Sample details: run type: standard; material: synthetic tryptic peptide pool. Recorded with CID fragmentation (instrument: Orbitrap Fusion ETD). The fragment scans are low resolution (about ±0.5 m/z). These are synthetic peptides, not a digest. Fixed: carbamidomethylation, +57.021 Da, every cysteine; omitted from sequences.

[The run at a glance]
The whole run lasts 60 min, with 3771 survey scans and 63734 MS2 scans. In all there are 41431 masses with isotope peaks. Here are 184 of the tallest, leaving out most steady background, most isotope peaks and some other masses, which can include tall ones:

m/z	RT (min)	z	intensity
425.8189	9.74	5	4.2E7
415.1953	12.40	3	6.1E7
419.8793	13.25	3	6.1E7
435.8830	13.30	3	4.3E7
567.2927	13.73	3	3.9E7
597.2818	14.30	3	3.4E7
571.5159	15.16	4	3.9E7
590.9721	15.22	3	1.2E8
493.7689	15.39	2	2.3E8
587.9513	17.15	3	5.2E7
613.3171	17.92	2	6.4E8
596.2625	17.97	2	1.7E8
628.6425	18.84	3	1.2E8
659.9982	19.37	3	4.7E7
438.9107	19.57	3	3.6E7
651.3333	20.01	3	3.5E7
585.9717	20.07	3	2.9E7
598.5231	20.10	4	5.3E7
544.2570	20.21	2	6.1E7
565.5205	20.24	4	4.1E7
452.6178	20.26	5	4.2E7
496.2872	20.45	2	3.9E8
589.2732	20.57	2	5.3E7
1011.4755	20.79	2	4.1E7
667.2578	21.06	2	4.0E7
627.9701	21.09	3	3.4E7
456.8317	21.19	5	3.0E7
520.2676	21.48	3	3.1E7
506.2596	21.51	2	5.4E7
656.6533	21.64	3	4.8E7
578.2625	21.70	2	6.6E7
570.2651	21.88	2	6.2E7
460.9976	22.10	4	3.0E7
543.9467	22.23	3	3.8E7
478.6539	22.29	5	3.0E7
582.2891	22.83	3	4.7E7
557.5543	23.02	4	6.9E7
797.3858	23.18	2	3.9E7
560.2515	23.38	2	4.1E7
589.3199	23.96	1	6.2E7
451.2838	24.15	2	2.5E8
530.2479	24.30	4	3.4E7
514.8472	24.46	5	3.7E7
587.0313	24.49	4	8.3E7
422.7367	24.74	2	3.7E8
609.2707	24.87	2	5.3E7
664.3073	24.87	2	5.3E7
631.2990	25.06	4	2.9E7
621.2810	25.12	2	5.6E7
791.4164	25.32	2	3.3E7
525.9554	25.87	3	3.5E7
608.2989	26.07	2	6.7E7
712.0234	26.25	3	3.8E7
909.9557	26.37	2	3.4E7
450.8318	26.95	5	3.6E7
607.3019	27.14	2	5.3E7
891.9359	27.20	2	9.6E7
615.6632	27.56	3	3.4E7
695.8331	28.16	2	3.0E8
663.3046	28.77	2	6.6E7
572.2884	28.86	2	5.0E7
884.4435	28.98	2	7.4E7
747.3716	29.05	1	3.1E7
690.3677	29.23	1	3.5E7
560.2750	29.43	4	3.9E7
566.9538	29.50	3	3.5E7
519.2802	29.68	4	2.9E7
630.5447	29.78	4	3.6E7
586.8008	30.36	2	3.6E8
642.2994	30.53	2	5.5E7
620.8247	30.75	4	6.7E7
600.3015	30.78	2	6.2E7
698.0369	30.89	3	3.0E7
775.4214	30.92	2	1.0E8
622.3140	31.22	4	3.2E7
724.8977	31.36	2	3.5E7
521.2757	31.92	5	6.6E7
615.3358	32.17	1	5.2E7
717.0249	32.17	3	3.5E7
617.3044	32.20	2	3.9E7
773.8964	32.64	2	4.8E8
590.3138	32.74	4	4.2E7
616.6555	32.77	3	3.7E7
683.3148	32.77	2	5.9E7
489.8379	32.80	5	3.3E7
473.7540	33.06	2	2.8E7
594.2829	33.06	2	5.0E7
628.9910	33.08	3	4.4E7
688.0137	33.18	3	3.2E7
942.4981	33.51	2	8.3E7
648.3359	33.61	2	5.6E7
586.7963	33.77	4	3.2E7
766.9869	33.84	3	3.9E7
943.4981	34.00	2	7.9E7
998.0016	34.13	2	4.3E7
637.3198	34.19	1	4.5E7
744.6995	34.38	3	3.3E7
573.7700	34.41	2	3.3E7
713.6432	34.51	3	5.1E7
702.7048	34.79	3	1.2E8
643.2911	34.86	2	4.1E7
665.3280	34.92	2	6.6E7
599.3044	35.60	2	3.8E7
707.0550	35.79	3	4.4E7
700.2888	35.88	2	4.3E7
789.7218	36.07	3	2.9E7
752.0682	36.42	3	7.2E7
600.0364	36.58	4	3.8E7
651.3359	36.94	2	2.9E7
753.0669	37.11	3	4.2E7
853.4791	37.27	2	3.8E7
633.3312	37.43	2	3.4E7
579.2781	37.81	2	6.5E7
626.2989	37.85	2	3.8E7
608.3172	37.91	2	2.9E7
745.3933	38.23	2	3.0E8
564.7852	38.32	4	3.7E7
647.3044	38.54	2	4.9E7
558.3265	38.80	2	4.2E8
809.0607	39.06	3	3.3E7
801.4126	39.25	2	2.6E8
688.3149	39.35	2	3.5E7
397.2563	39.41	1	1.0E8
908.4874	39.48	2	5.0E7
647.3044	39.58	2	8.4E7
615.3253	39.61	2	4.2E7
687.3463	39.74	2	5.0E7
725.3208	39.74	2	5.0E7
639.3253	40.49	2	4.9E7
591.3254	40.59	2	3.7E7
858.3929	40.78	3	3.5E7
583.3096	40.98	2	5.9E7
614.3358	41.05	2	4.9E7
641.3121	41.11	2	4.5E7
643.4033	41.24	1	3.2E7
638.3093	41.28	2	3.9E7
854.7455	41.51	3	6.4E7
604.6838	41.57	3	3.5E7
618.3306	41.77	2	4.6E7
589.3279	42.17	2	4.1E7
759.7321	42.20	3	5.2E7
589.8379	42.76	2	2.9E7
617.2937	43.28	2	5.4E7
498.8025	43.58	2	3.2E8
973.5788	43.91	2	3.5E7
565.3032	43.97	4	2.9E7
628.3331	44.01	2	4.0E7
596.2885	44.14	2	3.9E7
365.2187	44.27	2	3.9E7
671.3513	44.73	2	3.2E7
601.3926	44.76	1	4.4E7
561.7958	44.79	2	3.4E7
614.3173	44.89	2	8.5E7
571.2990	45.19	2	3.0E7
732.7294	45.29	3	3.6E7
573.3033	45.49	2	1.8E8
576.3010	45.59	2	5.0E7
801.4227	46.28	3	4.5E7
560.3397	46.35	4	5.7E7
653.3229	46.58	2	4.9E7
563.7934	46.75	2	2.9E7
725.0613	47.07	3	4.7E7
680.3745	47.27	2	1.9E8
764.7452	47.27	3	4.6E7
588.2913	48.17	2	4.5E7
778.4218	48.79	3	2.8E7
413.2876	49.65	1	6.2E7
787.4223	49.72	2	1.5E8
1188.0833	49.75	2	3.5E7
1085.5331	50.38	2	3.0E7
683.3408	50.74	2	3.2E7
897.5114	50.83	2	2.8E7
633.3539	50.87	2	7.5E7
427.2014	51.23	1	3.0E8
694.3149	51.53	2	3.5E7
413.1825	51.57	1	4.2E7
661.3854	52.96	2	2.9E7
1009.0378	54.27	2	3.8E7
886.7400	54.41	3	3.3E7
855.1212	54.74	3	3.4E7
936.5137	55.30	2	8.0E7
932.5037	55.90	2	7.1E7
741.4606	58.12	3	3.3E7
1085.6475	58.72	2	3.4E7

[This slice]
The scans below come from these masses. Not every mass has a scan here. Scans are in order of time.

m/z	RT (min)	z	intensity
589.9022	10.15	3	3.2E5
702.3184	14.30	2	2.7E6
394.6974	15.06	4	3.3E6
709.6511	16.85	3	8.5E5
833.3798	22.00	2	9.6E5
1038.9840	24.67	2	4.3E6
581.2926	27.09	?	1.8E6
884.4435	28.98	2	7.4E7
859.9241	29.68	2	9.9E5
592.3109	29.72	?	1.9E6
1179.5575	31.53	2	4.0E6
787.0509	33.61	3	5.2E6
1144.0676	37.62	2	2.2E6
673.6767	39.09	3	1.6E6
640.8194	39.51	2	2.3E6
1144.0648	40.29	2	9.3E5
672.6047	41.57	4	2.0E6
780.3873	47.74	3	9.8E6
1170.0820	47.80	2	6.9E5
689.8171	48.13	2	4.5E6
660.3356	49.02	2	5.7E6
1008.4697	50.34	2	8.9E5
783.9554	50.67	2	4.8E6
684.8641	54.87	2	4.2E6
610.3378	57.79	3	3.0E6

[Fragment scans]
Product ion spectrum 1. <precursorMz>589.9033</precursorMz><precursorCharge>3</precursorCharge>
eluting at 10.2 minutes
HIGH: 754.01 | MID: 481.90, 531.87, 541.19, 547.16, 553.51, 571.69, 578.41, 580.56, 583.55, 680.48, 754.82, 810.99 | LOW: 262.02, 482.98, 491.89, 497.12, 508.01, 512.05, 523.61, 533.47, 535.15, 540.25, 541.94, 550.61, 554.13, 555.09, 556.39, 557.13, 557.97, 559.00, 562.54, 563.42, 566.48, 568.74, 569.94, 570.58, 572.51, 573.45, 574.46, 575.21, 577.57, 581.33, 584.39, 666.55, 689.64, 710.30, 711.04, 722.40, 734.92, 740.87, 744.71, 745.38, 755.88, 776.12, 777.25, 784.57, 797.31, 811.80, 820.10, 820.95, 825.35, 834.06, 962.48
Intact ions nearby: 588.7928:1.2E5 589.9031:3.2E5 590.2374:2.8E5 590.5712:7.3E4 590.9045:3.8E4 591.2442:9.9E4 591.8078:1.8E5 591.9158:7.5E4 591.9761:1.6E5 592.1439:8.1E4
Best hit: TCSSM[Oxidation]TSHGSSHTSGVE [very high]
Ions assigned: 262.02 -> b2 | 541.19 -> b16+++ | 680.48 -> b13-H2O++ | 710.30 -> y14++ | 754.01 -> y15++ | 810.99 -> b16++

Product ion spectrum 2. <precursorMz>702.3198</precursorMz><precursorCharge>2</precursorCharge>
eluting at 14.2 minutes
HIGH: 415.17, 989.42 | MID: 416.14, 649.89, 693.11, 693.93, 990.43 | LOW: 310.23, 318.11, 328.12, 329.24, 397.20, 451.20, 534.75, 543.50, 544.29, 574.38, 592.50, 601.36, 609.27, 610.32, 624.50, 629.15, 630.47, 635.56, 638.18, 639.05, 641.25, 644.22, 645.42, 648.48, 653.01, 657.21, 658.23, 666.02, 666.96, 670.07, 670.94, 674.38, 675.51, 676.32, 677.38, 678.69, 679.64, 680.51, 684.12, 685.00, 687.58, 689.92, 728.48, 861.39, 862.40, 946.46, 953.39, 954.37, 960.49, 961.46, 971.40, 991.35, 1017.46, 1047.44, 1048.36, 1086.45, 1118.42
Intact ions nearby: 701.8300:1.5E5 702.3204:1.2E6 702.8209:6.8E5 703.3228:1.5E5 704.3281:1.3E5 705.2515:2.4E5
Best hit: GAGAGHPGAGGAQPPDS [very high]
Ions assigned: 318.11 -> y3 | 415.17 -> y4 | 416.14 -> y4 M+1 | 451.20 -> b6 | 638.18 -> y15++ | 649.89 -> b16++ | 676.32 -> b9 | 677.38 -> b9 M+1 | 693.11 -> precursor-H2O++ | 861.39 -> b12 | 862.40 -> b12 M+1 | 953.39 -> y11 | 954.37 -> y11 M+1 | 989.42 -> b13 | 990.43 -> b13 M+1

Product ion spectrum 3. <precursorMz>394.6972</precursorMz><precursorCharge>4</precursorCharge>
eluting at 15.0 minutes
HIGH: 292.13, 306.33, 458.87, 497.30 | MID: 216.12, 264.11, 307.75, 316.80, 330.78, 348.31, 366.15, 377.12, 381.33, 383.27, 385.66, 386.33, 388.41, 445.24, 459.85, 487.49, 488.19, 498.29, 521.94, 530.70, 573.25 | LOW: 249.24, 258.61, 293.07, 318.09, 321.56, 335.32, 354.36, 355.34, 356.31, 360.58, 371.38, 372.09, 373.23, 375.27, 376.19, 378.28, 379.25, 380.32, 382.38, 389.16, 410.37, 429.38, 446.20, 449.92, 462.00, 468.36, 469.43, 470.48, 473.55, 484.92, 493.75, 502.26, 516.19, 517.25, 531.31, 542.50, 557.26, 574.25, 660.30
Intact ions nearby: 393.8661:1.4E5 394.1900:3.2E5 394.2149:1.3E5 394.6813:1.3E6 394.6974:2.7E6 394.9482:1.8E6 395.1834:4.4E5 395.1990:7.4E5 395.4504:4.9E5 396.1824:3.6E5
Best hit: PPSYAGSPVHHAAER [very high]
Ions assigned: 264.11 -> b3-H2O | 292.13 -> y5++ | 306.33 -> y8+++ | 330.78 -> b7++ | 375.27 -> y3 | 410.37 -> y7++ | 445.24 -> b4 | 458.87 -> y8++ | 497.30 -> b10++ | 502.26 -> y9++ | 516.19 -> b5 | 530.70 -> y10++ | 573.25 -> b6 | 574.25 -> b6 M+1 | 660.30 -> b7

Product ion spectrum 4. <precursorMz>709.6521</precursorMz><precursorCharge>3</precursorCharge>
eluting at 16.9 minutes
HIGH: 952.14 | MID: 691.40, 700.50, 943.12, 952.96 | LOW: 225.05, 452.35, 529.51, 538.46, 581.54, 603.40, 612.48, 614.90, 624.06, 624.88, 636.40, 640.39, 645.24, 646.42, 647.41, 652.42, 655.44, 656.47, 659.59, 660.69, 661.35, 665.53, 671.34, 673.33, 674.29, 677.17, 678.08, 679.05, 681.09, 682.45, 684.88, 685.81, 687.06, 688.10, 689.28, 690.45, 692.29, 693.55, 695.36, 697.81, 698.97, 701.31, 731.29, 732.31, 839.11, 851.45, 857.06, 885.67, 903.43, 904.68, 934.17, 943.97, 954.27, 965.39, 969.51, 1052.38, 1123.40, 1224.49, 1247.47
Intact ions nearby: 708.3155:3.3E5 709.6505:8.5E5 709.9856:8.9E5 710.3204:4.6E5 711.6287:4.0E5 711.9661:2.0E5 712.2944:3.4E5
Best hit: SHPETLTHTASPHPGGAEEGD [very high]
Ions assigned: 225.05 -> b2 | 538.46 -> b10++ | 731.29 -> y8 | 732.31 -> y8 M+1 | 839.11 -> y17++ | 904.68 -> b18++ | 943.12 -> y19-H2O++ | 952.14 -> y19++ | 965.39 -> y10 | 1052.38 -> y11 | 1123.40 -> y12

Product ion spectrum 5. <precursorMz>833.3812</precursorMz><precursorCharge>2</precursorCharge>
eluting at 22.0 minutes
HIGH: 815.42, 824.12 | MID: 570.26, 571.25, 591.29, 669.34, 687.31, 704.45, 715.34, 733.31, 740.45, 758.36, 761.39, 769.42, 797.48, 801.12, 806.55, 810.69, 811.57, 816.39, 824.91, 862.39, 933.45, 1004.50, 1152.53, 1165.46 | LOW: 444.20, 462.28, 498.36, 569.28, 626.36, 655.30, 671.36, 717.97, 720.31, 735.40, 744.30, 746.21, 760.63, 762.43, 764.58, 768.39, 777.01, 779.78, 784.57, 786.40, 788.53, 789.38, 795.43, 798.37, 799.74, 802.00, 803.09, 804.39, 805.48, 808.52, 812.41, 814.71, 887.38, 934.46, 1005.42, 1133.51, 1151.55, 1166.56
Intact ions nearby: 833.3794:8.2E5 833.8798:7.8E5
Best hit: EASSGTEAATGLEGEEK [very high]
Ions assigned: 444.20 -> y4-H2O | 462.28 -> y4 | 591.29 -> y5 | 687.31 -> y6-NH3 | 704.45 -> y6 | 715.34 -> b8-H2O | 733.31 -> b8 | 744.30 -> y7-NH3 | 761.39 -> y7 | 762.43 -> y7 M+1 | 786.40 -> b9-H2O | 804.39 -> b9 | 824.12 -> precursor-H2O++ | 862.39 -> y8 | 887.38 -> b10-H2O | 933.45 -> y9 | 1004.50 -> y10 | 1005.42 -> y10 M+1 | 1133.51 -> y11

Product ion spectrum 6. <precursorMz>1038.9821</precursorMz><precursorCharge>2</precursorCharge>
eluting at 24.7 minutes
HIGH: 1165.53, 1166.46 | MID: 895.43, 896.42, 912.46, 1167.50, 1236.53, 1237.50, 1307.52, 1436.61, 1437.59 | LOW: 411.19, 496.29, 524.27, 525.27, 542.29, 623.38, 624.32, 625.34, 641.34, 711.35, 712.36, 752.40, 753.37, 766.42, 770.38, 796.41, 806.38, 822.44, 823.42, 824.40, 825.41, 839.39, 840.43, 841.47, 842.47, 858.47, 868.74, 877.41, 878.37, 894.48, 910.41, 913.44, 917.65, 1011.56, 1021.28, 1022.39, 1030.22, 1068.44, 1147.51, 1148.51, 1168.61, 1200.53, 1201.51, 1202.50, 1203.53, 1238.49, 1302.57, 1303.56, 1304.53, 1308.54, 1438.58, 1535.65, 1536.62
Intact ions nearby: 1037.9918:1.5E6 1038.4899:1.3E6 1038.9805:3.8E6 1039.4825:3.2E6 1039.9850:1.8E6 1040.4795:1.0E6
Best hit: ENQGLVEAAPGTAQSDTTCK [very high]
Ions assigned: 411.19 -> b4-H2O | 524.27 -> b5-H2O | 542.29 -> b5 | 623.38 -> b6-H2O | 641.34 -> b6 | 711.35 -> y6 | 712.36 -> y6 M+1 | 752.40 -> b7-H2O | 770.38 -> b7 | 823.42 -> b8-H2O | 824.40 -> b8-NH3 | 825.41 -> b8-NH3 M+1 | 839.39 -> y7 | 840.43 -> y7 M+1 | 841.47 -> b8 | 842.47 -> b8 M+1 | 894.48 -> b9-H2O | 895.43 -> b9-NH3 | 896.42 -> b9-NH3 M+1 | 910.41 -> y8 | 912.46 -> b9 | 913.44 -> b9 M+1 | 917.65 -> y18++ | 1011.56 -> y9 | 1068.44 -> y10 | 1147.51 -> y11-H2O | 1165.53 -> y11 | 1166.46 -> y11 M+1 | 1236.53 -> y12 | 1237.50 -> y12 M+1 | 1307.52 -> y13 | 1308.54 -> y13 M+1 | 1436.61 -> y14 | 1437.59 -> y14 M+1 | 1535.65 -> y15 | 1536.62 -> y15 M+1

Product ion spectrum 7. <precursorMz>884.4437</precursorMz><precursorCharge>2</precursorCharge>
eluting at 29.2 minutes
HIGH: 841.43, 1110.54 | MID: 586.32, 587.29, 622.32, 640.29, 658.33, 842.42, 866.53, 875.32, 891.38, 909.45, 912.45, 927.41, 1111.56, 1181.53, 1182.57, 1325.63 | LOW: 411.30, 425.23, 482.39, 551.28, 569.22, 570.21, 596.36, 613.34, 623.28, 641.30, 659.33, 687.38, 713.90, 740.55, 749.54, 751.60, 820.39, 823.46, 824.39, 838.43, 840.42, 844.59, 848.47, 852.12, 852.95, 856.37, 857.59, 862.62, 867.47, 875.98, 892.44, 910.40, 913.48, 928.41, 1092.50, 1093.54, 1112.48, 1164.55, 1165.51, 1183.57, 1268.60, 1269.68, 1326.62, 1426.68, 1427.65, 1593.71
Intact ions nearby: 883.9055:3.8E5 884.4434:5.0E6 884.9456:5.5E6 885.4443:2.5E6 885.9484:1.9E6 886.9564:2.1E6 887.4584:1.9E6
Best hit: AGAAATGSAPTAPGTPWQR [very high]
Ions assigned: 425.23 -> b6-H2O | 586.32 -> y4 | 587.29 -> b8 | 640.29 -> b9-H2O | 658.33 -> b9 | 659.33 -> b9 M+1 | 687.38 -> y5 | 713.90 -> y14++ | 749.54 -> y15++ | 820.39 -> y17++ | 823.46 -> y7-H2O | 838.43 -> b11-H2O | 841.43 -> y7 | 842.42 -> y7 M+1 | 856.37 -> b11 | 875.32 -> precursor-H2O++ | 909.45 -> b12-H2O | 910.40 -> b12-H2O M+1 | 912.45 -> y8 | 913.48 -> y8 M+1 | 927.41 -> b12 | 928.41 -> b12 M+1 | 1092.50 -> y10-H2O | 1110.54 -> y10 | 1111.56 -> y10 M+1 | 1181.53 -> y11 | 1182.57 -> b15 | 1183.57 -> b15 M+1 | 1268.60 -> y12 | 1269.68 -> y12 M+1 | 1325.63 -> y13 | 1326.62 -> y13 M+1 | 1426.68 -> y14 | 1427.65 -> y14 M+1 | 1593.71 -> b18

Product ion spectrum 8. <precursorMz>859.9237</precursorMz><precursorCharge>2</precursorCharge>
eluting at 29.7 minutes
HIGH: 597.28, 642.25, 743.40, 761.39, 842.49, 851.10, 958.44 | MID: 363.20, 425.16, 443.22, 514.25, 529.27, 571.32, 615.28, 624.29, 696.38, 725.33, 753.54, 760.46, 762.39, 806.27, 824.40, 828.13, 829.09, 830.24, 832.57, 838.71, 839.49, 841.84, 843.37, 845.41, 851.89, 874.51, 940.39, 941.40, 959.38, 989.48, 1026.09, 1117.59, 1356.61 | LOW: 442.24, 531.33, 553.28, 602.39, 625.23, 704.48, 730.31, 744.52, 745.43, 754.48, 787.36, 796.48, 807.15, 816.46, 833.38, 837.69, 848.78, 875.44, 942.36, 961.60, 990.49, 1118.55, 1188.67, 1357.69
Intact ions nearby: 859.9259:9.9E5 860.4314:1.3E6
Best hit: NVTDTAQDIPTTVDTK [high]
Ions assigned: 363.20 -> y3 | 514.25 -> b5-NH3 | 531.33 -> b5 | 602.39 -> b6 | 730.31 -> b7 | 743.40 -> y7-H2O | 744.52 -> y7-H2O M+1 | 753.54 -> y14++ | 761.39 -> y7 | 762.39 -> y7 M+1 | 845.41 -> b8 | 851.10 -> precursor-H2O++ | 874.51 -> y8 | 875.44 -> y8 M+1 | 940.39 -> b9-H2O | 941.40 -> b9-NH3 | 942.36 -> b9-NH3 M+1 | 958.44 -> b9 | 959.38 -> b9 M+1 | 989.48 -> y9 | 990.49 -> y9 M+1 | 1117.59 -> y10 | 1118.55 -> y10 M+1 | 1188.67 -> y11 | 1356.61 -> b13 | 1357.69 -> b13 M+1

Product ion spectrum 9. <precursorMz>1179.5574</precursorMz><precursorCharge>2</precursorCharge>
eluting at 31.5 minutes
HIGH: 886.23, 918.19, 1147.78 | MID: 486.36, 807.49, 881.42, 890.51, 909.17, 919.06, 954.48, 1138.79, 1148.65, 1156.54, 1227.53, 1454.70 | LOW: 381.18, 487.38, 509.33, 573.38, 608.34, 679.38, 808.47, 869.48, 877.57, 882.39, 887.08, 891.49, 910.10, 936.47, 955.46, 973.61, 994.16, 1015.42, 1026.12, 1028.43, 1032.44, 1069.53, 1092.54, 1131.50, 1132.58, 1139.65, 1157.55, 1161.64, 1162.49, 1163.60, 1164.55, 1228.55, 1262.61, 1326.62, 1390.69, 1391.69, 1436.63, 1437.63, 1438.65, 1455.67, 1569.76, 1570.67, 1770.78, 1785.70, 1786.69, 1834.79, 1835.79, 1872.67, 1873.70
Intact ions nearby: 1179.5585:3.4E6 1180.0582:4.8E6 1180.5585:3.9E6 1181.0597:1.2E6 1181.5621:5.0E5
Best hit: [Gln->pyro-Glu]-QPVSEPPADQVASDM[Oxidation]PHSPTLR [very high]
Ions assigned: 486.36 -> y4 | 487.38 -> y4 M+1 | 573.38 -> y5 | 807.49 -> y7 | 808.47 -> y7 M+1 | 869.48 -> y16++ | 886.23 -> b9-H2O | 887.08 -> b9-H2O M+1 | 909.17 -> y17-H2O++ | 918.19 -> y17++ | 936.47 -> y8-H2O | 954.48 -> y8 | 955.46 -> y8 M+1 | 1015.42 -> b10-NH3 | 1026.12 -> y19++ | 1032.44 -> b10 | 1069.53 -> y9 | 1092.54 -> b21++ | 1131.50 -> b11 | 1132.58 -> b11 M+1 | 1156.54 -> y10 | 1157.55 -> y10 M+1 | 1227.53 -> y11 | 1228.55 -> y11 M+1 | 1326.62 -> y12 | 1436.63 -> y13-H2O | 1437.63 -> y13-NH3 | 1438.65 -> y13-NH3 M+1 | 1454.70 -> y13 | 1455.67 -> y13 M+1 | 1569.76 -> y14 | 1570.67 -> y14 M+1 | 1785.70 -> b17 | 1786.69 -> b17 M+1 | 1834.79 -> y17 | 1835.79 -> y17 M+1 | 1872.67 -> b18 | 1873.70 -> b18 M+1

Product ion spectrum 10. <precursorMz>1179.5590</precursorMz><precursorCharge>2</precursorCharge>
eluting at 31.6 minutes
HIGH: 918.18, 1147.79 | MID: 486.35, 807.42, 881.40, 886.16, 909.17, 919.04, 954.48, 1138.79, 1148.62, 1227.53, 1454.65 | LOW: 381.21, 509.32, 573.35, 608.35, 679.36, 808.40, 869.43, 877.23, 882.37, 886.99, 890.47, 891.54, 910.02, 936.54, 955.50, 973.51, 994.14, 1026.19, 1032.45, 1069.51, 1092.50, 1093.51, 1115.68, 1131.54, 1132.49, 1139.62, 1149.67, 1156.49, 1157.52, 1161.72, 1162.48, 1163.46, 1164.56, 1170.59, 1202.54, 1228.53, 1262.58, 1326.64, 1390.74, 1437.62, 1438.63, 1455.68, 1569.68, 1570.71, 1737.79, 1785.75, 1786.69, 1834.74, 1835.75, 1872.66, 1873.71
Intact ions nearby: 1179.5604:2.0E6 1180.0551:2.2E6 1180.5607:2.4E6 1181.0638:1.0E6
Same precursor as scan 9 and at about the same time. Shared peaks include that scan's y10, y11, y12, y13, y14, y16++, y17 and y17++.
Best hit: [Gln->pyro-Glu]-QPVSEPPADQVASDM[Oxidation]PHSPTLR [very high]
Ions assigned: 486.35 -> y4 | 573.35 -> y5 | 807.42 -> y7 | 808.40 -> y7 M+1 | 869.43 -> y16++ | 909.17 -> y17-H2O++ | 918.18 -> y17++ | 954.48 -> y8 | 955.50 -> y8 M+1 | 1032.45 -> b10 | 1069.51 -> y9 | 1092.50 -> b21++ | 1131.54 -> b11 | 1132.49 -> b11 M+1 | 1156.49 -> y10 | 1157.52 -> y10 M+1 | 1170.59 -> precursor-H2O++ | 1202.54 -> b12 | 1227.53 -> y11 | 1228.53 -> y11 M+1 | 1326.64 -> y12 | 1437.62 -> y13-NH3 | 1438.63 -> y13-NH3 M+1 | 1454.65 -> y13 | 1455.68 -> y13 M+1 | 1569.68 -> y14 | 1570.71 -> y14 M+1 | 1737.79 -> y16 | 1785.75 -> b17 | 1786.69 -> b17 M+1 | 1834.74 -> y17 | 1835.75 -> y17 M+1 | 1872.66 -> b18 | 1873.71 -> b18 M+1

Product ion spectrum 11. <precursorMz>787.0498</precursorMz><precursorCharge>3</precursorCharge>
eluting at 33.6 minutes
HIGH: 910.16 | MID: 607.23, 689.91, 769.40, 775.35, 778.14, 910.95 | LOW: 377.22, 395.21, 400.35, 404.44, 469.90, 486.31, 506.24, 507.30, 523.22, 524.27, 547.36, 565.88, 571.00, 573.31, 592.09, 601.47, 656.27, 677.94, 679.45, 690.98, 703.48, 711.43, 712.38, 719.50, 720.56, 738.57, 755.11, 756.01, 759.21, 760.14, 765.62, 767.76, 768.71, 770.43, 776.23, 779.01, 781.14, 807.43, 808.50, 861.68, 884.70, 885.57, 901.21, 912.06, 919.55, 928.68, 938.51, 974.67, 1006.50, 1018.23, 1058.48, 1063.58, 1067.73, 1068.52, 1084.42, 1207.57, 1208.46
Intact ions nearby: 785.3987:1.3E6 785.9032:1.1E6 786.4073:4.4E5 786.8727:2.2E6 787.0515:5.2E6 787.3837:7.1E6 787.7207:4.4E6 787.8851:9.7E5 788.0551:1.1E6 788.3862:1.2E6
Relative to scan 10, the neutral mass is about 1.02 Da heavier. Shared peaks include scan 10's y4, y5 and y7.
Best hit: QPVSEPPADQVASDMPHSPTLR [very high]
Ions assigned: 486.31 -> y4 | 523.22 -> b5-H2O | 573.31 -> y5 | 607.23 -> y17+++ | 807.43 -> y7 | 808.50 -> y7 M+1 | 910.16 -> y17++ | 938.51 -> y8 | 974.67 -> y18++ | 1018.23 -> y19++ | 1067.73 -> y20++

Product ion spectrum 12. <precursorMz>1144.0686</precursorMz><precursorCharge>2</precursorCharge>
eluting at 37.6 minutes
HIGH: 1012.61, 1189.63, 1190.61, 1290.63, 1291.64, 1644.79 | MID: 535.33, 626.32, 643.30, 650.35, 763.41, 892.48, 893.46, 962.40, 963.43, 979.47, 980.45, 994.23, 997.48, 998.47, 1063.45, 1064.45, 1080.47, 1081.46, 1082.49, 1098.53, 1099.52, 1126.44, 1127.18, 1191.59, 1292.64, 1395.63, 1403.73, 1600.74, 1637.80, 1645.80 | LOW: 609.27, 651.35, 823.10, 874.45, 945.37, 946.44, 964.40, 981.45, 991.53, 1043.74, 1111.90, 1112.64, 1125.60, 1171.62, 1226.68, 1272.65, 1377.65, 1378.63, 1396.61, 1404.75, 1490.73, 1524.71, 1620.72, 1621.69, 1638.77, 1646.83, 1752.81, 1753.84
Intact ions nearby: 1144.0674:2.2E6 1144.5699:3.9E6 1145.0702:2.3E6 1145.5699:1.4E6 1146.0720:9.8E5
Best hit: SNVNNNPGSITPTVELN[Deamidated]GLAM[Oxidation]K [very high]
Ions assigned: 535.33 -> y5 | 626.32 -> b6-NH3 | 643.30 -> b6 | 650.35 -> y6 | 651.35 -> y6 M+1 | 763.41 -> y7 | 823.10 -> y16++ | 874.45 -> y8-H2O | 892.48 -> y8 | 893.46 -> y8 M+1 | 979.47 -> b10-H2O | 980.45 -> b10-NH3 | 981.45 -> b10-NH3 M+1 | 991.53 -> y9 | 994.23 -> y19++ | 997.48 -> b10 | 998.47 -> b10 M+1 | 1043.74 -> y20++ | 1080.47 -> b11-H2O | 1081.46 -> b11-NH3 | 1082.49 -> b11-NH3 M+1 | 1098.53 -> b11 | 1099.52 -> b11 M+1 | 1171.62 -> y11-H2O | 1189.63 -> y11 | 1190.61 -> y11 M+1 | 1272.65 -> y12-H2O | 1290.63 -> y12 | 1291.64 -> y12 M+1 | 1377.65 -> b14-H2O | 1378.63 -> b14-NH3 | 1395.63 -> b14 | 1396.61 -> b14 M+1 | 1403.73 -> y13 | 1404.75 -> y13 M+1 | 1490.73 -> y14 | 1524.71 -> b15 | 1620.72 -> b16-NH3 | 1621.69 -> b16-NH3 M+1 | 1637.80 -> b16 | 1638.77 -> b16 M+1 | 1644.79 -> y16 | 1645.80 -> y16 M+1 | 1752.81 -> b17 | 1753.84 -> b17 M+1

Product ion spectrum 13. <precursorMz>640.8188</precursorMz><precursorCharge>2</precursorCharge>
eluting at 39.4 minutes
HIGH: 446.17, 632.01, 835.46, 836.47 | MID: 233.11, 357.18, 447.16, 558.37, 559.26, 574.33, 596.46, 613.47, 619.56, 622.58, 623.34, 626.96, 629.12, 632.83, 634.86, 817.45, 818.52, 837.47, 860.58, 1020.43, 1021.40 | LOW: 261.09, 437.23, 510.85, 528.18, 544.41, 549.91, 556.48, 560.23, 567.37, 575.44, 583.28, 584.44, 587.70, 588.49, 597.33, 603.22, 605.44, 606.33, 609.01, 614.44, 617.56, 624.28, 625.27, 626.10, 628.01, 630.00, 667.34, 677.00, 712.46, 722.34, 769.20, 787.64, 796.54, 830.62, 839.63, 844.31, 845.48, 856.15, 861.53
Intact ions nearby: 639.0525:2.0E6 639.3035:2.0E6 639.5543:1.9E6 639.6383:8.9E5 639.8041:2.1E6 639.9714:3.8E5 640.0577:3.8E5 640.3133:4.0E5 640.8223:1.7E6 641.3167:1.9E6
Best hit: LHWPTSLPSGDA [very high]
Ions assigned: 233.11 -> b2-H2O | 437.23 -> b3 | 446.17 -> y5 | 447.16 -> y5 M+1 | 596.46 -> b11++ | 632.01 -> precursor-H2O++ | 722.34 -> b6 | 817.45 -> b7-H2O | 835.46 -> b7 | 836.47 -> b7 M+1 | 844.31 -> y9

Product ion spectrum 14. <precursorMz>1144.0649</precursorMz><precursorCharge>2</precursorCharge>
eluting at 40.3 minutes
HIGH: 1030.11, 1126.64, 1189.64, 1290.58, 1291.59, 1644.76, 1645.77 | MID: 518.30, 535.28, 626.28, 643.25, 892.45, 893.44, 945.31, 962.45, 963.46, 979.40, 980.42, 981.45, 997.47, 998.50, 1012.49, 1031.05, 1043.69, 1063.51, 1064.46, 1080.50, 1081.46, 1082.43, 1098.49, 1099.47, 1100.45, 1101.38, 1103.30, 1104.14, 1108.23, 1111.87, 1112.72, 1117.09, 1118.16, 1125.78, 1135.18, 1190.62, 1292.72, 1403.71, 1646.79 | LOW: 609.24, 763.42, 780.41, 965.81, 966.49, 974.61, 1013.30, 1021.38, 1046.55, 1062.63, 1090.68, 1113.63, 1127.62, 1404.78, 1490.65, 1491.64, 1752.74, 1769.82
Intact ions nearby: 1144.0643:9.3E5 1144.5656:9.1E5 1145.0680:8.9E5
Same precursor as scan 12, but 3 min later. The peaks in common include scan 12's y7, y8, y11, y12, y13, y14, y16 and y20++.
Best hit: SNVNNNPGSITPTVELN[Deamidated]GLAM[Oxidation]K [high]
Ions assigned: 518.30 -> y5-NH3 | 535.28 -> y5 | 626.28 -> b6-NH3 | 643.25 -> b6 | 763.42 -> y7 | 780.41 -> b8-NH3 | 892.45 -> y8 | 893.44 -> y8 M+1 | 974.61 -> y9-NH3 | 979.40 -> b10-H2O | 980.42 -> b10-NH3 | 981.45 -> b10-NH3 M+1 | 997.47 -> b10 | 998.50 -> b10 M+1 | 1043.69 -> y20++ | 1080.50 -> b11-H2O | 1081.46 -> b11-NH3 | 1082.43 -> b11-NH3 M+1 | 1098.49 -> b11 | 1099.47 -> b11 M+1 | 1135.18 -> precursor-H2O++ | 1189.64 -> y11 | 1190.62 -> y11 M+1 | 1290.58 -> y12 | 1291.59 -> y12 M+1 | 1403.71 -> y13 | 1404.78 -> y13 M+1 | 1490.65 -> y14 | 1491.64 -> y14 M+1 | 1644.76 -> y16 | 1645.77 -> y16 M+1 | 1752.74 -> b17

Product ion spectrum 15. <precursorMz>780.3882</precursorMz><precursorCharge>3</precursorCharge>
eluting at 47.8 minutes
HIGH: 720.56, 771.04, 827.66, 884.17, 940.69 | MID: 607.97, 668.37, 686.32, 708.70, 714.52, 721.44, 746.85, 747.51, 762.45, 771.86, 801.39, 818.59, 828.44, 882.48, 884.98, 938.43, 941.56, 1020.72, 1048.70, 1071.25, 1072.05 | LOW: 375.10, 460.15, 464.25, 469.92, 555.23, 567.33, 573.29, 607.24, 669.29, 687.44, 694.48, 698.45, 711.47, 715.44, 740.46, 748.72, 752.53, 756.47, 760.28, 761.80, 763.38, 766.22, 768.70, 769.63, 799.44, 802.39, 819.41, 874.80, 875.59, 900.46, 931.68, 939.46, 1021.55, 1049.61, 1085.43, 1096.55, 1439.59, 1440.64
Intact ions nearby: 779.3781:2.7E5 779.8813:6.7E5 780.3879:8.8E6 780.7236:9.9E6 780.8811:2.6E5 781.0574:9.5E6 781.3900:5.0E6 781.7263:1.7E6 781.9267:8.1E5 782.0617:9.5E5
Best hit: TPTCLLLTPEGAFHSFGYTAR [very high]
Ions assigned: 460.15 -> b4 | 469.92 -> y8++ | 567.33 -> y5 | 573.29 -> b5 | 607.24 -> y11++ | 668.37 -> b6-H2O | 669.29 -> b6-H2O M+1 | 686.32 -> b6 | 687.44 -> b6 M+1 | 711.47 -> y13-H2O++ | 714.52 -> y6 or y19+++ | 720.56 -> y13++ | 746.85 -> y20+++ | 771.04 -> y14++ | 799.44 -> b7 | 801.39 -> y7 | 802.39 -> y7 M+1 | 818.59 -> y15-H2O++ | 827.66 -> y15++ | 882.48 -> b8-H2O | 884.17 -> y16++ | 900.46 -> b8 | 931.68 -> y17-H2O++ | 938.43 -> y8 | 939.46 -> y8 M+1 | 940.69 -> y17++ | 1020.72 -> y18++ | 1071.25 -> y19++ | 1085.43 -> y9 | 1439.59 -> y13 | 1440.64 -> y13 M+1

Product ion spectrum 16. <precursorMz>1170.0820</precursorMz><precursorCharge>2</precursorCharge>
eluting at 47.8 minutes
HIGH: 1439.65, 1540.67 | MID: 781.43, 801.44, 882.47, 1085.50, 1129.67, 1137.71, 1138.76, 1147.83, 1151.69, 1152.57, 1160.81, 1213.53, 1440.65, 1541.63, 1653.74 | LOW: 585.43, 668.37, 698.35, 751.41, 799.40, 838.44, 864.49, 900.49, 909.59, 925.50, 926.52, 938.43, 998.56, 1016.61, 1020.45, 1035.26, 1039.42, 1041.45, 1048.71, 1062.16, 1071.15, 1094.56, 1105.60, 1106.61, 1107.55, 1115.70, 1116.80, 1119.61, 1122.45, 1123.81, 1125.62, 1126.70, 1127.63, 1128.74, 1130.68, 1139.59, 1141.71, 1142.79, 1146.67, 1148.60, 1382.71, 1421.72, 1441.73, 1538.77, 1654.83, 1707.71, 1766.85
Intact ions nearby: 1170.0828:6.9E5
Same neutral mass as scan 15, at another charge and at about the same time. The peaks in common include scan 15's b7, b8, y7, y8, y9, y13, y18++ and y19++.
Best hit: TPTCLLLTPEGAFHSFGYTAR [very high]
Ions assigned: 668.37 -> b6-H2O | 781.43 -> b7-H2O | 799.40 -> b7 | 801.44 -> y7 | 882.47 -> b8-H2O | 900.49 -> b8 | 938.43 -> y8 | 1020.45 -> y18++ | 1071.15 -> y19++ | 1085.50 -> y9 | 1119.61 -> y20++ | 1126.70 -> b10 | 1160.81 -> precursor-H2O++ | 1213.53 -> y11 | 1421.72 -> y13-H2O | 1439.65 -> y13 | 1440.65 -> y13 M+1 | 1538.77 -> b14 | 1540.67 -> y14 | 1541.63 -> y14 M+1 | 1653.74 -> y15 | 1654.83 -> y15 M+1 | 1766.85 -> y16

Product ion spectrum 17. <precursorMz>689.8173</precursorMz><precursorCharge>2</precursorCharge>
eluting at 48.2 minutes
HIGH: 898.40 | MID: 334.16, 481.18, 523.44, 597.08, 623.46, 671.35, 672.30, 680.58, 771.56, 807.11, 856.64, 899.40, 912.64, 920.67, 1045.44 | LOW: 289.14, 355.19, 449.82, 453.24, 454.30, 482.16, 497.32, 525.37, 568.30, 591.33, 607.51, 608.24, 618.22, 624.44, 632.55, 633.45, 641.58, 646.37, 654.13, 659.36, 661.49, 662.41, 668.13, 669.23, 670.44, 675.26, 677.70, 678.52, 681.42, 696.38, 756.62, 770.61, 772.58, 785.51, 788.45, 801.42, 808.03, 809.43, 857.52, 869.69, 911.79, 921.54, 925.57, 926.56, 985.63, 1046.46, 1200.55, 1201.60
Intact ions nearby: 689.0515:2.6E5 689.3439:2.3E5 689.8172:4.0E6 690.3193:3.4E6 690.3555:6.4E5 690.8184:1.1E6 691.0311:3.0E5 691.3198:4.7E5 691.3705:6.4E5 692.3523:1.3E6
Best hit: DAFFPPLHQFC [very high]
Ions assigned: 334.16 -> b3 | 449.82 -> y7++ | 453.24 -> a4 | 481.18 -> b4 | 482.16 -> b4 M+1 | 523.44 -> y8++ | 591.33 -> y4 | 597.08 -> y9++ | 675.26 -> b6 | 680.58 -> precursor-H2O++ | 788.45 -> b7 | 801.42 -> y6 | 898.40 -> y7 | 899.40 -> y7 M+1 | 925.57 -> b8 | 1045.44 -> y8 | 1046.46 -> y8 M+1 | 1200.55 -> b10 | 1201.60 -> b10 M+1

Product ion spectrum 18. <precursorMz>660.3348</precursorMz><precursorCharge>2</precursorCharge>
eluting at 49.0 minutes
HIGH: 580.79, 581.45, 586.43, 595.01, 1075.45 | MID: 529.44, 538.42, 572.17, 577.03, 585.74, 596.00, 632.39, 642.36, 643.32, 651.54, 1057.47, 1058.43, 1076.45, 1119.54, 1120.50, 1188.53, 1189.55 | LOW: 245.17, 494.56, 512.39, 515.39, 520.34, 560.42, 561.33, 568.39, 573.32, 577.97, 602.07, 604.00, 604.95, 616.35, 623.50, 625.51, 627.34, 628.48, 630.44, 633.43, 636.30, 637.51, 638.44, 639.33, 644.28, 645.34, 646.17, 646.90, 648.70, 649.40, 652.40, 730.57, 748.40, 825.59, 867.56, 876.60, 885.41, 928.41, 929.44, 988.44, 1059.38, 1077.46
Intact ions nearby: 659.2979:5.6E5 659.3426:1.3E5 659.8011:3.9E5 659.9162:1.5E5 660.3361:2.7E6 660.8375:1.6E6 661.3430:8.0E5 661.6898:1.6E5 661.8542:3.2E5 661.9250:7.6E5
Best hit: SISFHPSGDFIL [very high]
Ions assigned: 245.17 -> y2 | 538.42 -> b10++ | 560.42 -> y10++ | 572.17 -> b5 | 573.32 -> b5 M+1 | 595.01 -> b11++ | 651.54 -> precursor-H2O++ | 748.40 -> y7 | 885.41 -> y8 | 928.41 -> b9 | 929.44 -> b9 M+1 | 1057.47 -> b10-H2O | 1058.43 -> b10-H2O M+1 | 1075.45 -> b10 | 1076.45 -> b10 M+1 | 1119.54 -> y10 | 1120.50 -> y10 M+1 | 1188.53 -> b11 | 1189.55 -> b11 M+1

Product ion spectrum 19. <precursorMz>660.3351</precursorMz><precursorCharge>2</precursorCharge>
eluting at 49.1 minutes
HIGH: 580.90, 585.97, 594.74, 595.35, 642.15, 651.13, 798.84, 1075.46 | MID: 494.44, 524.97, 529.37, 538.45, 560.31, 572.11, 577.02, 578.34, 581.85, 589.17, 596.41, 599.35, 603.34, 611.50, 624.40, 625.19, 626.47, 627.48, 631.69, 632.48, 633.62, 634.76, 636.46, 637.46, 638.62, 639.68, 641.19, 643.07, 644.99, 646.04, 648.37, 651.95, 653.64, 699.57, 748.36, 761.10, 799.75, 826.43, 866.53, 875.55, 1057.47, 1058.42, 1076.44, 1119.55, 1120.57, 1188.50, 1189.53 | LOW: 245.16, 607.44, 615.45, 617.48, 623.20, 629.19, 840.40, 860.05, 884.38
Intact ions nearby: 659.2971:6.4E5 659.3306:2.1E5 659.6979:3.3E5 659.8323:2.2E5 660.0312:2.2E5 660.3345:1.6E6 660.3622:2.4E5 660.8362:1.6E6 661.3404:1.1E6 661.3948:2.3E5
The same precursor as scan 18 and at about the same time. Recurring here: scan 18's b5, b10, b11, b11++, y2, y7, y10 and y10++.
Best hit: SISFHPSGDFIL [high]
Ions assigned: 245.16 -> y2 | 560.31 -> y10++ | 572.11 -> b5 | 594.74 -> b11++ | 748.36 -> y7 | 1057.47 -> b10-H2O | 1058.42 -> b10-H2O M+1 | 1075.46 -> b10 | 1076.44 -> b10 M+1 | 1119.55 -> y10 | 1120.57 -> y10 M+1 | 1188.50 -> b11 | 1189.53 -> b11 M+1

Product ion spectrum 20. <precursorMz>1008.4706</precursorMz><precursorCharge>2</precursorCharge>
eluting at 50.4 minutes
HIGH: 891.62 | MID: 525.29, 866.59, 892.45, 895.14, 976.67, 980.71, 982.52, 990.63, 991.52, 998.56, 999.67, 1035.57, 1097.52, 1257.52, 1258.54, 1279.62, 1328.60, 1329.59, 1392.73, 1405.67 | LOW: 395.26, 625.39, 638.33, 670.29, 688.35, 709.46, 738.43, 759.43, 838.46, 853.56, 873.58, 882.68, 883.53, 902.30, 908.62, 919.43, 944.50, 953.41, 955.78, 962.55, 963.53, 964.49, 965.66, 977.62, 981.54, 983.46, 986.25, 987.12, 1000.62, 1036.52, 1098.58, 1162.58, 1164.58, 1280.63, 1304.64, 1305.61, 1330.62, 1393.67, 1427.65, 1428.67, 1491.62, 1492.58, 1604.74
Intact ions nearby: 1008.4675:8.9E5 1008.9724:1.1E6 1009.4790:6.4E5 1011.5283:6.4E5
Best hit: FSPEQVACVCEALLQAGH [very high]
Ions assigned: 395.26 -> y4-NH3 | 525.29 -> y5 | 638.33 -> y6 | 670.29 -> b6-H2O | 688.35 -> b6 | 709.46 -> y7 | 759.43 -> b7 | 838.46 -> y8 | 891.62 -> y16++ | 902.30 -> b8-NH3 | 919.43 -> b8 | 998.56 -> y9 | 999.67 -> precursor-H2O++ | 1097.52 -> y10 | 1098.58 -> y10 M+1 | 1257.52 -> y11 | 1258.54 -> y11 M+1 | 1279.62 -> a11 | 1328.60 -> y12 | 1329.59 -> y12 M+1 | 1427.65 -> y13 | 1428.67 -> y13 M+1 | 1491.62 -> b13 | 1492.58 -> b13 M+1 | 1604.74 -> b14

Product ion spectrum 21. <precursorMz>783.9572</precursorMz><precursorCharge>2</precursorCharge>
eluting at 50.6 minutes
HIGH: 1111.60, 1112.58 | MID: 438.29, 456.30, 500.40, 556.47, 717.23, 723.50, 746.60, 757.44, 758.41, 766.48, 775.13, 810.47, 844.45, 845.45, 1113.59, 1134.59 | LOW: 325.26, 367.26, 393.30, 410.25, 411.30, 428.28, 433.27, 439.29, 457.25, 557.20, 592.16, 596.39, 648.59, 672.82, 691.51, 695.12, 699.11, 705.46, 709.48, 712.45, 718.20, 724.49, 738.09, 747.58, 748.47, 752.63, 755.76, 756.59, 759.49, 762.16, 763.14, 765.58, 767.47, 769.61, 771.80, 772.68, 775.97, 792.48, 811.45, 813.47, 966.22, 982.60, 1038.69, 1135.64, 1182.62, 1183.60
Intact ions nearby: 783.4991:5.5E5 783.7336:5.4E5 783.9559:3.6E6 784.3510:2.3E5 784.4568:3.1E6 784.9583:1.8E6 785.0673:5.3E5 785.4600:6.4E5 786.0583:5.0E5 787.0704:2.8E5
Best hit: GLTLAPGLSPARPLFG [very high]
Ions assigned: 367.26 -> b4-H2O | 428.28 -> a5 | 433.27 -> y4 | 438.29 -> b5-H2O | 456.30 -> b5 | 457.25 -> b5 M+1 | 556.47 -> y11++ | 705.46 -> b8-H2O | 723.50 -> b8 | 724.49 -> b8 M+1 | 746.60 -> b15++ or y15-H2O++ | 757.44 -> y7 | 758.41 -> y7 M+1 | 775.13 -> precursor-H2O++ | 792.48 -> b9-H2O | 810.47 -> b9 | 811.45 -> b9 M+1 | 844.45 -> y8 | 845.45 -> y8 M+1 | 1111.60 -> y11 | 1112.58 -> y11 M+1 | 1134.59 -> b12 | 1135.64 -> b12 M+1 | 1182.62 -> y12 | 1183.60 -> y12 M+1

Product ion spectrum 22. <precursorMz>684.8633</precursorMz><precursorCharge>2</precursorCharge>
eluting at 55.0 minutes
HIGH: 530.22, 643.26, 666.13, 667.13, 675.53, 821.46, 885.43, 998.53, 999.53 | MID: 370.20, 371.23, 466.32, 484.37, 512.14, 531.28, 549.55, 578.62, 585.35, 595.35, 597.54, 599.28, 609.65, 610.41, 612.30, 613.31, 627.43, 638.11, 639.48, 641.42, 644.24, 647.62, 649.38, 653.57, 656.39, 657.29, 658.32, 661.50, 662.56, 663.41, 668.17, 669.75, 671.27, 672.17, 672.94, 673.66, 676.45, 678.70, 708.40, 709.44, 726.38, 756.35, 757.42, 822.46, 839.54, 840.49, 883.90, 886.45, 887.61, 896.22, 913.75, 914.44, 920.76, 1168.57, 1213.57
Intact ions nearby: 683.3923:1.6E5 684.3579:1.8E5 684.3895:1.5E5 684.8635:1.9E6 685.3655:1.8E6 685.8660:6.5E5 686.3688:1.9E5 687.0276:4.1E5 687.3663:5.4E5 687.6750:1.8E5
Best hit: SIAVLELICDVH [very high]
Ions assigned: 370.20 -> y3 | 371.23 -> b4 | 466.32 -> b5-H2O | 484.37 -> b5 | 530.22 -> y4 | 531.28 -> y4 M+1 | 549.55 -> y9++ | 595.35 -> b6-H2O | 613.31 -> b6 | 641.42 -> y11++ | 643.26 -> y5 | 644.24 -> y5 M+1 | 675.53 -> precursor-H2O++ | 708.40 -> b7-H2O | 709.44 -> b7-H2O M+1 | 726.38 -> b7 | 756.35 -> y6 | 757.42 -> y6 M+1 | 839.54 -> b8 | 885.43 -> y7 | 886.45 -> y7 M+1 | 998.53 -> y8 | 999.53 -> b9 | 1168.57 -> y10 | 1213.57 -> b11

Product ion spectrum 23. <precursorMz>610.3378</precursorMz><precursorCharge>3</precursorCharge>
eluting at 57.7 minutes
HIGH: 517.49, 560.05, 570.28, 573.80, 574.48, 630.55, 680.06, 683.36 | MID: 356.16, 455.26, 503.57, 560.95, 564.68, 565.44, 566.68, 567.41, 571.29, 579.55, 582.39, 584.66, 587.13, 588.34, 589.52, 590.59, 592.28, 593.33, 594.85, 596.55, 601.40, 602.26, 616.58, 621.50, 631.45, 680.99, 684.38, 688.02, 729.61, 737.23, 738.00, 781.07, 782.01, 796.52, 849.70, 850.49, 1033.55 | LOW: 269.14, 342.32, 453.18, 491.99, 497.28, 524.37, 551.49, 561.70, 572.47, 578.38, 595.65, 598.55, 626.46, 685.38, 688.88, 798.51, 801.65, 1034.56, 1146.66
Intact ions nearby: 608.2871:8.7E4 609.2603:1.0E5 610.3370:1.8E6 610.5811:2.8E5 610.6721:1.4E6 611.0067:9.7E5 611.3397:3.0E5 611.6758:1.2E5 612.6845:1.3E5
Best hit: LTHLLGPDWLLDVSHL [very high]
Ions assigned: 269.14 -> y2 | 342.32 -> y6++ | 356.16 -> y3 | 455.26 -> y4 | 491.99 -> y8++ | 517.49 -> b9++ | 570.28 -> y5 | 571.29 -> y5 M+1 | 573.80 -> b10++ | 578.38 -> b5 | 621.50 -> b11-H2O++ | 626.46 -> y11++ | 630.55 -> b11++ | 683.36 -> y6 | 684.38 -> y6 M+1 | 688.02 -> b12++ | 781.07 -> b14++ | 796.52 -> y7 | 849.70 -> b15++ | 1033.55 -> b9 | 1034.56 -> b9 M+1 | 1146.66 -> b10

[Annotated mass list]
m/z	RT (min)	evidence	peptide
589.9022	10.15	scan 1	TCSSM[Oxidation]TSHGSSHTSGVE
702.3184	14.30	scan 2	GAGAGHPGAGGAQPPDS
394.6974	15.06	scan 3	PPSYAGSPVHHAAER
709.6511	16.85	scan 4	SHPETLTHTASPHPGGAEEGD
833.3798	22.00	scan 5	EASSGTEAATGLEGEEK
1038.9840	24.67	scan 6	ENQGLVEAAPGTAQSDTTCK
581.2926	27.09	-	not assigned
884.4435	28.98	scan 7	AGAAATGSAPTAPGTPWQR
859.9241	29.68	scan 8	NVTDTAQDIPTTVDTK
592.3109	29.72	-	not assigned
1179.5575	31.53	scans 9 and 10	[Gln->pyro-Glu]-QPVSEPPADQVASDM[Oxidation]PHSPTLR
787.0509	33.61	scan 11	QPVSEPPADQVASDMPHSPTLR
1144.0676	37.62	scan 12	SNVNNNPGSITPTVELN[Deamidated]GLAM[Oxidation]K
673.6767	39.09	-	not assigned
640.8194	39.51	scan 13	LHWPTSLPSGDA
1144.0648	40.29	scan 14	SNVNNNPGSITPTVELN[Deamidated]GLAM[Oxidation]K
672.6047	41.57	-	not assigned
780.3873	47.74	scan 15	TPTCLLLTPEGAFHSFGYTAR
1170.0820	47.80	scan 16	TPTCLLLTPEGAFHSFGYTAR
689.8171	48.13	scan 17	DAFFPPLHQFC
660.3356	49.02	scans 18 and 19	SISFHPSGDFIL
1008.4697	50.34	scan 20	FSPEQVACVCEALLQAGH
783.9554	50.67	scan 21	GLTLAPGLSPARPLFG
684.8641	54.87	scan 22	SIAVLELICDVH
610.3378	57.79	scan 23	LTHLLGPDWLLDVSHL